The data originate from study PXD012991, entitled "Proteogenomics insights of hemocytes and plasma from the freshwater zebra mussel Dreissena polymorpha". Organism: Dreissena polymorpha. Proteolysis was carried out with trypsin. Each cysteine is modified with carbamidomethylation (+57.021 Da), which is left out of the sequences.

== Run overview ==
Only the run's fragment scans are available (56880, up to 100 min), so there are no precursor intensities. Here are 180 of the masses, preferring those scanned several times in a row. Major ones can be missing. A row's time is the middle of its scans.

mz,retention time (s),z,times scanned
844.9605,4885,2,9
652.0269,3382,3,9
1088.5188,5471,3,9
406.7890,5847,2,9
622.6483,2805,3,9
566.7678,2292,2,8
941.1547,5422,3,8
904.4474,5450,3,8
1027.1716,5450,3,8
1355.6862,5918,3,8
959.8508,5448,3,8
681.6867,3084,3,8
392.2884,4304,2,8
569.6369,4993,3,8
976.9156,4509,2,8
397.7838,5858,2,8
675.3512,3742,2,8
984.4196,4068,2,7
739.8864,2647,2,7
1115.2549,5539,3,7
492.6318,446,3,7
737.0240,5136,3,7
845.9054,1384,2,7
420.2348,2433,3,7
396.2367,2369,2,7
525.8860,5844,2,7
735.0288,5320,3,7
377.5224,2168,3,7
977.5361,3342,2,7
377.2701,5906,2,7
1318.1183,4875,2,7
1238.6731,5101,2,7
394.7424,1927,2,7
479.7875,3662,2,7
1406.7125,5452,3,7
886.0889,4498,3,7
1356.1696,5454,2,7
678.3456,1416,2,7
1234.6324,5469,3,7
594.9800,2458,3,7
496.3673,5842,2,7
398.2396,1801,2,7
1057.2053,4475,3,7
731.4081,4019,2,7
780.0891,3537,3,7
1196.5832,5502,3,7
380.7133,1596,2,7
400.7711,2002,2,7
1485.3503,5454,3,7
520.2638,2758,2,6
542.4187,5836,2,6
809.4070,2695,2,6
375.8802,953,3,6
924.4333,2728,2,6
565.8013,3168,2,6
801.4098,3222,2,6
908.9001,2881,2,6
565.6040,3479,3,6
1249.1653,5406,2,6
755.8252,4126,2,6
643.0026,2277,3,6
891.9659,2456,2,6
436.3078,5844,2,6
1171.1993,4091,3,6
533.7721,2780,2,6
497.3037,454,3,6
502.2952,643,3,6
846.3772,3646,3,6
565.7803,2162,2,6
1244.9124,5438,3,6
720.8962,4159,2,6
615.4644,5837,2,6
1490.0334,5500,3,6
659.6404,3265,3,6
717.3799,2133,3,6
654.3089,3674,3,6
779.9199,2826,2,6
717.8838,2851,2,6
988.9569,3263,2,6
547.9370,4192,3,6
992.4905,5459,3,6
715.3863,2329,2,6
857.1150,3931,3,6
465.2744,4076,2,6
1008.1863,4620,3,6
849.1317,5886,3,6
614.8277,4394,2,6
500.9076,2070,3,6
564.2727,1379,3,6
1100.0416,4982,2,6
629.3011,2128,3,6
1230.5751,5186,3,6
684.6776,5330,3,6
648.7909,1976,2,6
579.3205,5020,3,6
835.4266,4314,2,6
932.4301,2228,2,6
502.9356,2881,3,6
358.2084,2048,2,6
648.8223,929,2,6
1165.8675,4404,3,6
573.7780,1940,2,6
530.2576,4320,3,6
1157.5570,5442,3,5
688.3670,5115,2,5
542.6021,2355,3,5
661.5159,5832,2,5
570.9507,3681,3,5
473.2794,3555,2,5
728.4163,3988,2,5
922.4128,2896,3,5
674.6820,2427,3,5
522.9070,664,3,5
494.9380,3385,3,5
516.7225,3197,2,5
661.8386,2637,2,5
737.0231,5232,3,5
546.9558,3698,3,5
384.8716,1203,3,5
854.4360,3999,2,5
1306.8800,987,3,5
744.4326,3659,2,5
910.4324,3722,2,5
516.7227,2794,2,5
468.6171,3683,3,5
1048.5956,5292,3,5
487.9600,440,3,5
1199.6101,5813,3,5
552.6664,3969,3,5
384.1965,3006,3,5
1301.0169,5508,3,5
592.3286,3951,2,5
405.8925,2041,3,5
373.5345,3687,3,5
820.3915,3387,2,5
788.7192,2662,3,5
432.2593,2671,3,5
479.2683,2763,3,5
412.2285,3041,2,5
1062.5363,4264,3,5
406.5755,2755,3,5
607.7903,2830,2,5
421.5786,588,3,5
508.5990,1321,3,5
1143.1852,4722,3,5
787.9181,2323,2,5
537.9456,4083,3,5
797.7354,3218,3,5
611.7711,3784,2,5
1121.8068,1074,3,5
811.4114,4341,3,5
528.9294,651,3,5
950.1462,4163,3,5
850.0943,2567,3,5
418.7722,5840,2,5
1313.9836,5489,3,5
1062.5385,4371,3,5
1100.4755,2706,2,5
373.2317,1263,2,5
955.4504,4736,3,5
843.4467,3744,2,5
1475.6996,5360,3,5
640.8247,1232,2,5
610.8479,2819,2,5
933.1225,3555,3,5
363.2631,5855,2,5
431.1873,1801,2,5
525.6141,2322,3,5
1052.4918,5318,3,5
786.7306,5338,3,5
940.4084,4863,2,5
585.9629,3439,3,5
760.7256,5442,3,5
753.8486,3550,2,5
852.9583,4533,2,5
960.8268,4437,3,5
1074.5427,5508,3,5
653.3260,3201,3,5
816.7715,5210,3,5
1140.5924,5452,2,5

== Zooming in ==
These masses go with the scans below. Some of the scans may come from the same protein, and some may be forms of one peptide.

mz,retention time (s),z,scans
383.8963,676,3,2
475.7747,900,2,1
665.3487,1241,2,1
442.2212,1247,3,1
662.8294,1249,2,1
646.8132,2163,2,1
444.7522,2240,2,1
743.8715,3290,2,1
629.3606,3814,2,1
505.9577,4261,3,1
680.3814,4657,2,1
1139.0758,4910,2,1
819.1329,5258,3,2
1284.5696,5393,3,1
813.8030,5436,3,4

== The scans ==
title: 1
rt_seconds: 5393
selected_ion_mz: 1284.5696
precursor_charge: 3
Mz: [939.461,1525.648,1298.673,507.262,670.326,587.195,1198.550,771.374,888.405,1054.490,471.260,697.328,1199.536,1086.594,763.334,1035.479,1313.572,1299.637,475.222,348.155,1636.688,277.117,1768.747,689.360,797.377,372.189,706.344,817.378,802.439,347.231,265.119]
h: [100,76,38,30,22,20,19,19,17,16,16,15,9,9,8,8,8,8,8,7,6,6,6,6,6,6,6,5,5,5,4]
Assignments: 347.231 = y3, 507.262 = y4, 670.326 = y5, 771.374 = y6, 939.461 = y8, 1054.490 = y9, 1198.550 = y11, 1313.572 = y12, 1525.648 = y14, 763.334 = y14++, 1768.747 = y16, 372.189 = b4, 471.260 = b5, 817.378 = b7, 888.405 = b8, 1035.479 = b9, 1636.688 = y15-NH3, 265.119 = internal TY, 277.117 = internal FE, 348.155 = internal AFE, 587.195 = internal PDDGSD
Best candidate: VASNVCWAFSSLAEAAFEAADQPDDGSDPATYCLSK with an M+1 precursor
Est. probability: 0.90
Protein: Importin N-terminal domain-containing protein (DPMN_172139, A0A9D4IFS8)

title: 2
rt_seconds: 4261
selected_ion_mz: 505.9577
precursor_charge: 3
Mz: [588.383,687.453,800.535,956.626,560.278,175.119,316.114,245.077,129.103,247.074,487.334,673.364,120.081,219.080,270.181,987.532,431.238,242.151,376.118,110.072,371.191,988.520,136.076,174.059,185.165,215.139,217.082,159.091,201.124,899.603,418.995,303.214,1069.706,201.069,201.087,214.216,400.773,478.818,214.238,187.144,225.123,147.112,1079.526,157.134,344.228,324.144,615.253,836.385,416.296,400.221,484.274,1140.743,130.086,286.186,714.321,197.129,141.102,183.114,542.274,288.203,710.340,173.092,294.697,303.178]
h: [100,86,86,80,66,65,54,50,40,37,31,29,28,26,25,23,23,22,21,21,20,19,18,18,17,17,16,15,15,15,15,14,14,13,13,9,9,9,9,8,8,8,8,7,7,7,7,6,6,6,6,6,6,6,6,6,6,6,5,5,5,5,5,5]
Assignments: 175.119 = y1, 303.214 = y2, 416.296 = y3, 487.334 = y4, 588.383 = y5, 294.697 = y5++, 687.453 = y6, 344.228 = y6++, 800.535 = y7, 400.773 = y7++, 899.603 = y8, 956.626 = y9, 478.818 = y9++, 1069.706 = y10, 1140.743 = y11, 247.074 = b2, 376.118 = b3, 286.186 = y2-NH3, 219.080 = a2, 173.092 = internal TA, 183.114 = internal VT-H2O, 201.087 = internal EA, 201.124 = internal VT, 217.082 = internal DE-CO, 242.151 = internal AIG, 245.077 = internal DE, 270.181 = internal IGV, 316.114 = internal DEA, 371.191 = internal EAIG
Best candidate: MDEAIGVIVTAIKR
Est. probability: 0.99
Protein: Apple domain-containing protein (DPMN_079642, A0A9D4BQ93)

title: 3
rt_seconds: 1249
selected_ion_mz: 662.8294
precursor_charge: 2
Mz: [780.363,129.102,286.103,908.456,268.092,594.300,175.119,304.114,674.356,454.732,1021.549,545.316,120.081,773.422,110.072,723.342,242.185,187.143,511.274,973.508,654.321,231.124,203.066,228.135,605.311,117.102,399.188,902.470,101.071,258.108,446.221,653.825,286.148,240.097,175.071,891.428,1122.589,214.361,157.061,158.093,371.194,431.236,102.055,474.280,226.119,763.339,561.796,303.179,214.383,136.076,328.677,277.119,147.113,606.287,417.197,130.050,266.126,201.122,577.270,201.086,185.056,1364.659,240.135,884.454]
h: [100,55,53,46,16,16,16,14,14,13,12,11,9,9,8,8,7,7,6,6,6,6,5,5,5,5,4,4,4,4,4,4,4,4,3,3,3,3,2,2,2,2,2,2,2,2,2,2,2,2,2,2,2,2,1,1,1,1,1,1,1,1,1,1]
Assignments: 175.119 = y1, 303.179 = y2, 431.236 = y3, 594.300 = y4, 723.342 = y5, 780.363 = y6, 908.456 = y7, 454.732 = y7++, 1021.549 = y8, 511.274 = y8++, 1122.589 = y9, 561.796 = y9++, 605.311 = y10++, 203.066 = b2, 304.114 = b3, 417.197 = b4, 158.093 = y1-NH3, 286.148 = y2-NH3, 577.270 = y4-NH3, 763.339 = y6-NH3, 891.428 = y7-NH3, 446.221 = y7-NH3++, 185.056 = b2-H2O, 286.103 = b3-H2O, 399.188 = b4-H2O, 175.071 = a2, 653.825 = precursor-H2O++, 654.321 = precursor-NH3++, 242.185 = internal LK, 101.071 = imm Q, 102.055 = imm E, 136.076 = imm Y
Best candidate: DSTLKGEYQQR
Est. probability: 0.99
Protein: Importin N-terminal domain-containing protein (DPMN_172139, A0A9D4IFS8)
Likely interfering peptide: VQKHQNFEAEVEANKGR, charge 3, m/z 662.01; its peaks: 228.135 = b2, 474.280 = y4, 545.316 = y5, 674.356 = y6, 773.422 = y7, 902.470 = y8, 973.508 = y9

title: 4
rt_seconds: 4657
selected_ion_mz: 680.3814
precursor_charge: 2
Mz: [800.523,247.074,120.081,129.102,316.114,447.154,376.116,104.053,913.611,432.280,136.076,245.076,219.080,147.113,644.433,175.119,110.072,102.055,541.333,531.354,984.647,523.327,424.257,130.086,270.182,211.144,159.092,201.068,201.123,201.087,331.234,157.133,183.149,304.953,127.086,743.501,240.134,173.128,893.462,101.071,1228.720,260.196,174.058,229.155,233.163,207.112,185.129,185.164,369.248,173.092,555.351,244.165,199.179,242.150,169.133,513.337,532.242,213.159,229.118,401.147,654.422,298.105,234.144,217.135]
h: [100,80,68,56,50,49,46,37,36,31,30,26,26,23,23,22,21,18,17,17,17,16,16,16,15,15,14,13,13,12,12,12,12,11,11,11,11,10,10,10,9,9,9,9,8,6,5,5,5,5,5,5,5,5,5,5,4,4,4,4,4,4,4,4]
Against scan 2, this peptide measures about 156.10 Da lighter. Recurring here: that scan's b2 and b3. Moved by the same mass: that scan's y2 to 147.113 (y1 here), y3 to 260.196 (y2 here), y4 to 331.234 (y3 here), y5 to 432.280 (y4 here), y6 to 531.354 (y5 here).
Assignments: 147.113 = y1, 260.196 = y2, 331.234 = y3, 432.280 = y4, 531.354 = y5, 644.433 = y6, 743.501 = y7, 800.523 = y8, 913.611 = y9, 984.647 = y10, 1228.720 = y12, 247.074 = b2, 376.116 = b3, 447.154 = b4, 129.102 = y1-H2O, 130.086 = y1-NH3, 513.337 = y5-H2O, 219.080 = a2, 157.133 = internal AI-CO, 173.092 = internal TA, 173.128 = internal VT-CO, 185.129 = internal AI, 185.164 = internal VI-CO, 201.087 = internal EA, 201.123 = internal VT, 213.159 = internal VI, 242.150 = internal AIG, 245.076 = internal DE, 270.182 = internal IGV, 298.105 = internal DEA-H2O, 316.114 = internal DEA, 369.248 = internal GVIV, 102.055 = imm E, 104.053 = imm M
Best candidate: MDEAIGVIVTAIK
Est. probability: 0.99
Protein: Apple domain-containing protein (DPMN_079642, A0A9D4BQ93)

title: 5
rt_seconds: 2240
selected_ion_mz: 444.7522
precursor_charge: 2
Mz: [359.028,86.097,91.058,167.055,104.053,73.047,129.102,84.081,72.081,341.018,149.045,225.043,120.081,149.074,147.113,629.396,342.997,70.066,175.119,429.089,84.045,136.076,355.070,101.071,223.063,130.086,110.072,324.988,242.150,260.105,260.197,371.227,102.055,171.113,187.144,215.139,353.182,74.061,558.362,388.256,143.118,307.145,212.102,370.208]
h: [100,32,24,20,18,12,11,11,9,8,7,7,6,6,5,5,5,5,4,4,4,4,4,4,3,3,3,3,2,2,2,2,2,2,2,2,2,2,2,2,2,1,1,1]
Assignments: 147.113 = y1, 260.197 = y2, 388.256 = y3, 558.362 = y5, 629.396 = y6, 260.105 = b2, 129.102 = y1-H2O, 130.086 = y1-NH3, 371.227 = y3-NH3, 242.150 = internal AGI, 370.208 = internal QAGI, 84.045 = imm Q-NH3, 84.081 = imm K-NH3, 86.097 = imm L/I, 101.071 = imm Q, 104.053 = imm M
Best candidate: MQAGIQLK
Est. probability: 0.98
Protein: Importin N-terminal domain-containing protein (DPMN_172139, A0A9D4IFS8)

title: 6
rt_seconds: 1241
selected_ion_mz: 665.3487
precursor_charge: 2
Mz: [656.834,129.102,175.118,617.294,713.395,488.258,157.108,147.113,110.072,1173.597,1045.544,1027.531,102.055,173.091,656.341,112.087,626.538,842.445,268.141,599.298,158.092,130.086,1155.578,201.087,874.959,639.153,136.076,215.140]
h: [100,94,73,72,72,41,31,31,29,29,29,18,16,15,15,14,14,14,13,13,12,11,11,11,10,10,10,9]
Assignments: 175.118 = y1, 488.258 = y4, 617.294 = y5, 1045.544 = y9, 1173.597 = y10, 713.395 = b6, 842.445 = b7, 1027.531 = b9, 1155.578 = b10, 157.108 = y1-H2O, 158.092 = y1-NH3, 599.298 = y5-H2O, 268.141 = b2-NH3, 656.341 = precursor-H2O++, 656.834 = precursor-NH3++, 173.091 = internal EA-CO, 201.087 = internal EA, 215.140 = internal TL, 102.055 = imm E, 112.087 = imm R-NH3
Best candidate: RQVTLDEANQR
Est. probability: 0.99
Protein: small monomeric GTPase (DPMN_059928, A0A9D4C4B5)

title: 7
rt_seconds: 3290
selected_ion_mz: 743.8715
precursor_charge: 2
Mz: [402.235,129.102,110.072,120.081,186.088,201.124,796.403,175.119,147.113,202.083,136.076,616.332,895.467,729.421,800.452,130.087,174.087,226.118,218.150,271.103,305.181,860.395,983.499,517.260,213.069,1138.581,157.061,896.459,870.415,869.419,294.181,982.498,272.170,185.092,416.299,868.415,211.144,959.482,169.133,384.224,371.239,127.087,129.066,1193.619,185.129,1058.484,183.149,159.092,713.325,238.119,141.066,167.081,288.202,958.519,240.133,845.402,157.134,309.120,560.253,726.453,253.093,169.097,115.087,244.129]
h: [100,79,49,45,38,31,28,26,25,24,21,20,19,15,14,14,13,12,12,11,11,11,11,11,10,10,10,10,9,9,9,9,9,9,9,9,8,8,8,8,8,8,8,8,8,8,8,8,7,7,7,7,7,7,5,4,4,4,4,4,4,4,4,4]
Assignments: 175.119 = y1, 713.325 = y5, 860.395 = y6, 959.482 = y7, 186.088 = b2, 371.239 = y3-CH4SO, 796.403 = y6-CH4SO, 895.467 = y7-CH4SO, 120.081 = imm F, 136.076 = imm Y
Best candidate: ANVDKVFYDLM[+15.9949]R
Est. probability: 0.90
Protein: small monomeric GTPase (DPMN_059928, A0A9D4C4B5)

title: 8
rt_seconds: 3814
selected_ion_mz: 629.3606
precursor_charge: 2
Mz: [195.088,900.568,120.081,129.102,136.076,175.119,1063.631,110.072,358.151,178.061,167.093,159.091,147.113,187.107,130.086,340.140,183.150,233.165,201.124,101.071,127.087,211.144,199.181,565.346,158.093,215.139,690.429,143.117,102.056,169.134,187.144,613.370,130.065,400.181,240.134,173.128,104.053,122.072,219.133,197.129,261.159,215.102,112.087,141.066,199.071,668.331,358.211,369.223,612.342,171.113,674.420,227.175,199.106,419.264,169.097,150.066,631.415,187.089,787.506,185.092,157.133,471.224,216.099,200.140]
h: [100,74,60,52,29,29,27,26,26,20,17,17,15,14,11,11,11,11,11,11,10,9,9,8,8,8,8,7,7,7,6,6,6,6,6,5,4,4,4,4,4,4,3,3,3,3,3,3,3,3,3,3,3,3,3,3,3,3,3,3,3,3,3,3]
Assignments: 175.119 = y1, 690.429 = y6, 900.568 = y8, 1063.631 = y9, 195.088 = b2, 358.151 = b3, 158.093 = y1-NH3, 340.140 = b3-H2O, 167.093 = a2, 183.150 = internal PI-CO, 211.144 = internal PI, 233.165 = internal IF-CO, 261.159 = internal IF, 358.211 = internal PIF, 613.370 = internal PIFLAA, 110.072 = imm H, 112.087 = imm R-NH3, 120.081 = imm F, 136.076 = imm Y
Best candidate: GHYPIFLAAIR
Est. probability: 0.90
Protein: DZIP3-like HEPN domain-containing protein (DPMN_006807, A0A9D4MUQ3)

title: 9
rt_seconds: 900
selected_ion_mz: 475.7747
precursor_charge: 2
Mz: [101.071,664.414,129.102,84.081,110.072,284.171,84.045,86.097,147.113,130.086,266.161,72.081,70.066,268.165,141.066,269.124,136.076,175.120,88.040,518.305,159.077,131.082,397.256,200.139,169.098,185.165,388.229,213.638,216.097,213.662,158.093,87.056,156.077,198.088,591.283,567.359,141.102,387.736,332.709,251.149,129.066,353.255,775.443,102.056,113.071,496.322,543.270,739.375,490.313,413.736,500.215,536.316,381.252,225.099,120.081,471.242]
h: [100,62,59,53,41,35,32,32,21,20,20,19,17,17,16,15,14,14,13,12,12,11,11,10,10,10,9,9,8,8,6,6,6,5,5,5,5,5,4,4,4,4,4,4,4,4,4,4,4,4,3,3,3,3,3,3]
Assignments: 147.113 = y1, 284.171 = y2, 397.256 = y3, 496.322 = y4, 567.359 = y5, 664.414 = y6, 332.709 = y6++, 159.077 = b2, 129.102 = y1-H2O, 130.086 = y1-NH3, 266.161 = y2-H2O, 775.443 = y7-NH3, 388.229 = y7-NH3++, 141.066 = b2-H2O, 269.124 = b3-H2O, 131.082 = a2, 141.102 = internal PA-CO, 169.098 = internal PA, 198.088 = internal SQ-H2O, 216.097 = internal SQ, 251.149 = internal IH, 268.165 = internal PAV, 381.252 = internal PAVI, 518.305 = internal PAVIH, 70.066 = imm P, 72.081 = imm V, 84.045 = imm Q-NH3, 84.081 = imm K-NH3, 86.097 = imm L/I, 101.071 = imm Q, 110.072 = imm H
Best candidate: ASQPAVIHK
Est. probability: 0.99
Protein: small monomeric GTPase (DPMN_059928, A0A9D4C4B5)

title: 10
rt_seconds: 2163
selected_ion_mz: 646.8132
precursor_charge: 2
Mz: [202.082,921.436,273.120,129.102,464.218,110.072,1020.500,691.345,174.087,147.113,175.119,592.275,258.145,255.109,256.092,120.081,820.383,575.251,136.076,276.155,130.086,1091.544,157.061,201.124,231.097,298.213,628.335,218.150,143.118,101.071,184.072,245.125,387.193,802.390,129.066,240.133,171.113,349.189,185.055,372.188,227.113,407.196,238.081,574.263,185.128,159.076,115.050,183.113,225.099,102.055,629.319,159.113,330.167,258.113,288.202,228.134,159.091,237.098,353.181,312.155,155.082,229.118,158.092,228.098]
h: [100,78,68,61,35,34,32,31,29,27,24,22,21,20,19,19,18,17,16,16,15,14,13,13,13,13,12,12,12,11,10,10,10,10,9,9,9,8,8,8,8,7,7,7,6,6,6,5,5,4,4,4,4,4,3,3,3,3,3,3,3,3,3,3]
Assignments: 147.113 = y1, 276.155 = y2, 407.196 = y3, 464.218 = y4, 592.275 = y5, 691.345 = y6, 820.383 = y7, 921.436 = y8, 1020.500 = y9, 1091.544 = y10, 202.082 = b2, 273.120 = b3, 372.188 = b4, 129.102 = y1-H2O, 130.086 = y1-NH3, 258.145 = y2-H2O, 574.263 = y5-H2O, 575.251 = y5-NH3, 184.072 = b2-H2O, 185.055 = b2-NH3, 255.109 = b3-H2O, 256.092 = b3-NH3, 174.087 = a2, 245.125 = a3, 143.118 = internal AV-CO, 159.076 = internal SA, 171.113 = internal AV, 183.113 = internal VT-H2O, 201.124 = internal VT, 228.134 = internal VQ, 229.118 = internal EV, 231.097 = internal TE, 312.155 = internal VTE-H2O, 330.167 = internal VTE, 101.071 = imm Q, 102.055 = imm E
Best candidate: NSAVTEVQGMEK
Est. probability: 0.99
Protein: Apple domain-containing protein (DPMN_079642, A0A9D4BQ93)

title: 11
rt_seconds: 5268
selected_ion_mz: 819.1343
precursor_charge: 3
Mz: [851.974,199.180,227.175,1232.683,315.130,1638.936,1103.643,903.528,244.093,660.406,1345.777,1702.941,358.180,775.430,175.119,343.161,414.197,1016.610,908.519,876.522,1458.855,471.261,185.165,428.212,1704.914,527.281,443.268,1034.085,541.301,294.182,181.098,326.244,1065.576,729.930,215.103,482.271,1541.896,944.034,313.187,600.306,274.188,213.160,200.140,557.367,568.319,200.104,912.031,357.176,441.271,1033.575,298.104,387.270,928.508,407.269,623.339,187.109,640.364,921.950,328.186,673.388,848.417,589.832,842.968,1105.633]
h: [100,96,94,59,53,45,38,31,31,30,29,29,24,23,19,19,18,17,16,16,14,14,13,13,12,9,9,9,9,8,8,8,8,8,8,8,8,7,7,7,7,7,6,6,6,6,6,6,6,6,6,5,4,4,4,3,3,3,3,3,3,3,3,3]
Assignments: 175.119 = y1, 274.188 = y2, 387.270 = y3, 660.406 = y6, 775.430 = y7, 903.528 = y8, 1016.610 = y9, 1103.643 = y10, 1232.683 = y11, 1345.777 = y12, 673.388 = y12++, 1458.855 = y13, 729.930 = y13++, 1702.941 = y15, 851.974 = y15++, 908.519 = y16++, 944.034 = y17++, 1065.576 = y19++, 227.175 = b2, 326.244 = b3, 441.271 = b4, 640.364 = b6, 1541.896 = y14-CH4SO, 1638.936 = y15-CH4SO, 842.968 = y15-H2O++, 876.522 = y16-CH4SO++, 912.031 = y17-CH4SO++, 1033.575 = y19-CH4SO++, 623.339 = b6-NH3, 199.180 = a2, 185.165 = internal LV-CO, 187.109 = internal SV, 200.104 = internal QA, 213.160 = internal LV, 215.103 = internal VD, 244.093 = internal DQ, 313.187 = internal QAL, 315.130 = internal DQA, 328.186 = internal LVD, 343.161 = internal VDQ, 358.180 = internal LPM[+15.9949], 414.197 = internal VDQA, 428.212 = internal DQAL, 471.261 = internal LPM[+15.9949]L, 600.306 = internal PM[+15.9949]LIE, 1034.085 = y19-CH4SO++ 13C
Best candidate: LLVDQALPM[+15.9949]LIESLKDSSVIVR
Est. probability: 0.99
Protein: Importin N-terminal domain-containing protein (DPMN_172139, A0A9D4IFS8)

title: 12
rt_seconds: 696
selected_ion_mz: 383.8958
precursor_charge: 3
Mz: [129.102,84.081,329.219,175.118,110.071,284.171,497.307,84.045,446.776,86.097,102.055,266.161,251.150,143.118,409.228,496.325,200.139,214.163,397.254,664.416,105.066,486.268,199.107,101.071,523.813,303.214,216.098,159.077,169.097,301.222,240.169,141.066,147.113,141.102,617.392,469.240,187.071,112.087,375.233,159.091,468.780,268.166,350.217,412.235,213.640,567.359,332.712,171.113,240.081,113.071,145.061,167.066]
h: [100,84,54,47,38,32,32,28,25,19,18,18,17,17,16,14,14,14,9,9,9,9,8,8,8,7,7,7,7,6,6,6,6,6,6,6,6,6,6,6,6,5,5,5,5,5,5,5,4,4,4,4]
Relative to scan 9, the neutral mass is about 199.13 Da heavier. The peaks in common include that scan's y1, y2, y3, y4, y5, y6 and y6++.
Assignments: 147.113 = y1, 284.171 = y2, 397.254 = y3, 496.325 = y4, 567.359 = y5, 664.416 = y6, 332.712 = y6++, 200.139 = b2, 486.268 = b5, 129.102 = y1-H2O, 266.161 = y2-H2O, 469.240 = b5-NH3, 268.166 = internal PAV, 350.217 = internal VIH, 84.045 = imm Q-NH3, 84.081 = imm K-NH3, 86.097 = imm L/I, 101.071 = imm Q, 110.071 = imm H
Best candidate: AKASQPAVIHK
Est. probability: 0.99
Protein: small monomeric GTPase (DPMN_059928, A0A9D4C4B5)

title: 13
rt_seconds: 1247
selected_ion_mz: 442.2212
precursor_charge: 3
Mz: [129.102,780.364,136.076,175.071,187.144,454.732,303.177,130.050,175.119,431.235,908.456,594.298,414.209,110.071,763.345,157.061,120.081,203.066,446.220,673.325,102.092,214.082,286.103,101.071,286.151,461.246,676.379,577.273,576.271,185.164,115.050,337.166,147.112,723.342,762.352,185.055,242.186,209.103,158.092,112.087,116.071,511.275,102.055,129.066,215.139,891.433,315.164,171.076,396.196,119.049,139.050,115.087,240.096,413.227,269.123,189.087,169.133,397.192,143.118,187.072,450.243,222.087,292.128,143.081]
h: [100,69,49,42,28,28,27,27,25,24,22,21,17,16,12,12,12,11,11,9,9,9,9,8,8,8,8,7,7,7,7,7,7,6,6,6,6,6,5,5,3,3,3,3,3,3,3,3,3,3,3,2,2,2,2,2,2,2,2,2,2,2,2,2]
Same neutral mass as scan 3, at another charge and at about the same time. Recurring here: that scan's y2, y3, y4, y5, y6, y7, y7++ and y8++.
Assignments: 175.119 = y1, 303.177 = y2, 431.235 = y3, 594.298 = y4, 723.342 = y5, 780.364 = y6, 908.456 = y7, 454.732 = y7++, 511.275 = y8++, 203.066 = b2, 158.092 = y1-NH3, 286.151 = y2-NH3, 413.227 = y3-H2O, 414.209 = y3-NH3, 577.273 = y4-NH3, 762.352 = y6-H2O, 891.433 = y7-NH3, 446.220 = y7-NH3++, 185.055 = b2-H2O, 286.103 = b3-H2O, 175.071 = a2, 171.076 = internal ST-H2O, 187.072 = internal GE, 187.144 = internal TL-CO, 189.087 = internal ST, 215.139 = internal TL, 242.186 = internal LK, 292.128 = internal YQ, 315.164 = internal KGE, 101.071 = imm Q, 102.055 = imm E, 112.087 = imm R-NH3, 136.076 = imm Y
Best candidate: DSTLKGEYQQR
Est. probability: 0.99
Protein: Importin N-terminal domain-containing protein (DPMN_172139, A0A9D4IFS8)

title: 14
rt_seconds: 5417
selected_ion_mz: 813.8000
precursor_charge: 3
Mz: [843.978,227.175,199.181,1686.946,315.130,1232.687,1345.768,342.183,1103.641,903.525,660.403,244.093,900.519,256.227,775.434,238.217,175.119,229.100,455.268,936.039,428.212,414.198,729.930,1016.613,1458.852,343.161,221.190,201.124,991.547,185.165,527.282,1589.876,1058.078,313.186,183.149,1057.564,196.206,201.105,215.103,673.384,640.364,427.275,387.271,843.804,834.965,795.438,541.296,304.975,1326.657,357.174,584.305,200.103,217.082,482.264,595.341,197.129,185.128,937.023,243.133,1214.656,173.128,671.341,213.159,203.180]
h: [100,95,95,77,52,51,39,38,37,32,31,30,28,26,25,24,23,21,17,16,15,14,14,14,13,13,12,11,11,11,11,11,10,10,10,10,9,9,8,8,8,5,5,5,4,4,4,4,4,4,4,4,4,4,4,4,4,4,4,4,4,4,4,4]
Compared with scan 11, this peptide measures about 16.00 Da lighter. Recurring here: that scan's y8, y9, y10, y11, y12, y12++, y13 and y13++. Shifted by that mass, divided by the ion's charge: that scan's y15 to 1686.946, y15++ to 843.978, y16++ to 900.519, y17++ to 936.039.
Assignments: 175.119 = y1, 387.271 = y3, 660.403 = y6, 775.434 = y7, 903.525 = y8, 1016.613 = y9, 1103.641 = y10, 1232.687 = y11, 1345.768 = y12, 673.384 = y12++, 1458.852 = y13, 729.930 = y13++, 1589.876 = y14, 1686.946 = y15, 843.978 = y15++, 900.519 = y16++, 936.039 = y17++, 227.175 = b2, 640.364 = b6, 834.965 = y15-H2O++, 991.547 = y18-NH3++, 199.181 = a2, 173.128 = internal SL-CO, 185.128 = internal AL, 185.165 = internal LV-CO, 200.103 = internal QA, 201.105 = internal PM-CO, 201.124 = internal SL, 213.159 = internal LV, 215.103 = internal VD, 217.082 = internal ES, 229.100 = internal PM, 243.133 = internal IE, 244.093 = internal DQ, 313.186 = internal QAL, 315.130 = internal DQA, 342.183 = internal LPM, 343.161 = internal VDQ, 414.198 = internal VDQA, 428.212 = internal DQAL, 455.268 = internal LPML, 671.341 = internal PMLIES
Best candidate: LLVDQALPMLIESLKDSSVIVR
Est. probability: 0.99
Protein: Importin N-terminal domain-containing protein (DPMN_172139, A0A9D4IFS8)

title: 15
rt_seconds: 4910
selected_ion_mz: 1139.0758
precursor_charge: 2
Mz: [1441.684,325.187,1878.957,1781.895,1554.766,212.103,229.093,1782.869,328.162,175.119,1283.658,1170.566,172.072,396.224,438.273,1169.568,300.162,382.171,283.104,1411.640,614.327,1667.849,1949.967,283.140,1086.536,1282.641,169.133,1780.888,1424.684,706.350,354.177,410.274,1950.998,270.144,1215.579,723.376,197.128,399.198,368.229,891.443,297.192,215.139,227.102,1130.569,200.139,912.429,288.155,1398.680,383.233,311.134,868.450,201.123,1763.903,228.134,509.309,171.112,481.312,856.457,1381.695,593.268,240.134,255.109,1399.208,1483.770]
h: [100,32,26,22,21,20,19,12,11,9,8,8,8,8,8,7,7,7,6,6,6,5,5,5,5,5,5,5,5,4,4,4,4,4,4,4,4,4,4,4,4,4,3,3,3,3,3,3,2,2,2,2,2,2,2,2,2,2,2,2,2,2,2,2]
Assignments: 175.119 = y1, 614.327 = y4, 856.457 = y6, 1086.536 = y8, 1215.579 = y9, 1441.684 = y11, 1554.766 = y12, 1667.849 = y13, 1781.895 = y14, 891.443 = y14++, 1878.957 = y15, 1949.967 = y16, 172.072 = b2, 229.093 = b3, 328.162 = b4, 399.198 = b5, 723.376 = b8, 1763.903 = y14-H2O, 311.134 = b4-NH3, 382.171 = b5-NH3, 593.268 = b7-NH3, 706.350 = b8-NH3, 1130.569 = precursor-NH3++, 171.112 = internal VA, 200.139 = internal NI-CO, 212.103 = internal PN, 227.102 = internal PE, 228.134 = internal NI, 283.140 = internal APN, 325.187 = internal PNI, 396.224 = internal APNI, 438.273 = internal PNII
Best candidate: NGGVAPNIIPEETELEYYLR
Est. probability: 0.99
Protein: Peptidase M20 domain-containing protein 2 (DPMN_051148, A0A9D4CHD2)

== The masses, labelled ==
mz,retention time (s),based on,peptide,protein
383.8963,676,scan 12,AKASQPAVIHK,small monomeric GTPase (A0A9D4C4B5)
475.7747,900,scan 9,ASQPAVIHK,small monomeric GTPase (A0A9D4C4B5)
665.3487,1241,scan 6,RQVTLDEANQR,small monomeric GTPase (A0A9D4C4B5)
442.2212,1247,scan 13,DSTLKGEYQQR,Importin N-terminal domain-containing protein (A0A9D4IFS8)
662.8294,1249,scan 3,DSTLKGEYQQR,Importin N-terminal domain-containing protein (A0A9D4IFS8)
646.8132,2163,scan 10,NSAVTEVQGMEK,Apple domain-containing protein (A0A9D4BQ93)
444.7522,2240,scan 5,MQAGIQLK,Importin N-terminal domain-containing protein (A0A9D4IFS8)
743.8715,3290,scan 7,ANVDKVFYDLM[+15.9949]R,small monomeric GTPase (A0A9D4C4B5)
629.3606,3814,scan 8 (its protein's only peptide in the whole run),GHYPIFLAAIR,DZIP3-like HEPN domain-containing protein (A0A9D4MUQ3) (rests on one peptide)
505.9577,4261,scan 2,MDEAIGVIVTAIKR,Apple domain-containing protein (A0A9D4BQ93)
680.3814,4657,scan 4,MDEAIGVIVTAIK,Apple domain-containing protein (A0A9D4BQ93)
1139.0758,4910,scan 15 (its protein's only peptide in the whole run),NGGVAPNIIPEETELEYYLR,Peptidase M20 domain-containing protein 2 (A0A9D4CHD2) (rests on one peptide)
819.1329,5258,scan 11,LLVDQALPM[+15.9949]LIESLKDSSVIVR,Importin N-terminal domain-containing protein (A0A9D4IFS8)
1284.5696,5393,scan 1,VASNVCWAFSSLAEAAFEAADQPDDGSDPATYCLSK with an M+1 precursor,Importin N-terminal domain-containing protein (A0A9D4IFS8)
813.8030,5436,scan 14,LLVDQALPMLIESLKDSSVIVR,Importin N-terminal domain-containing protein (A0A9D4IFS8)

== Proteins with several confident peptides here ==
- Scans 1, 3, 5, 11, 13 and 14: 4 peptides of Importin N-terminal domain-containing protein (DPMN_172139, A0A9D4IFS8). These scans cover residues 55-62, 69-79, 404-425 and 466-501 of its 879 residues.
- Scans 2, 4 and 10: 3 peptides of Apple domain-containing protein (DPMN_079642, A0A9D4BQ93). These scans cover residues 77-90 and 100-111 of its 286 residues.
- Scans 6, 7, 9 and 12: 4 peptides of small monomeric GTPase (DPMN_059928, A0A9D4C4B5). These scans cover residues 5-15, 134-144 and 161-172 of its 201 residues.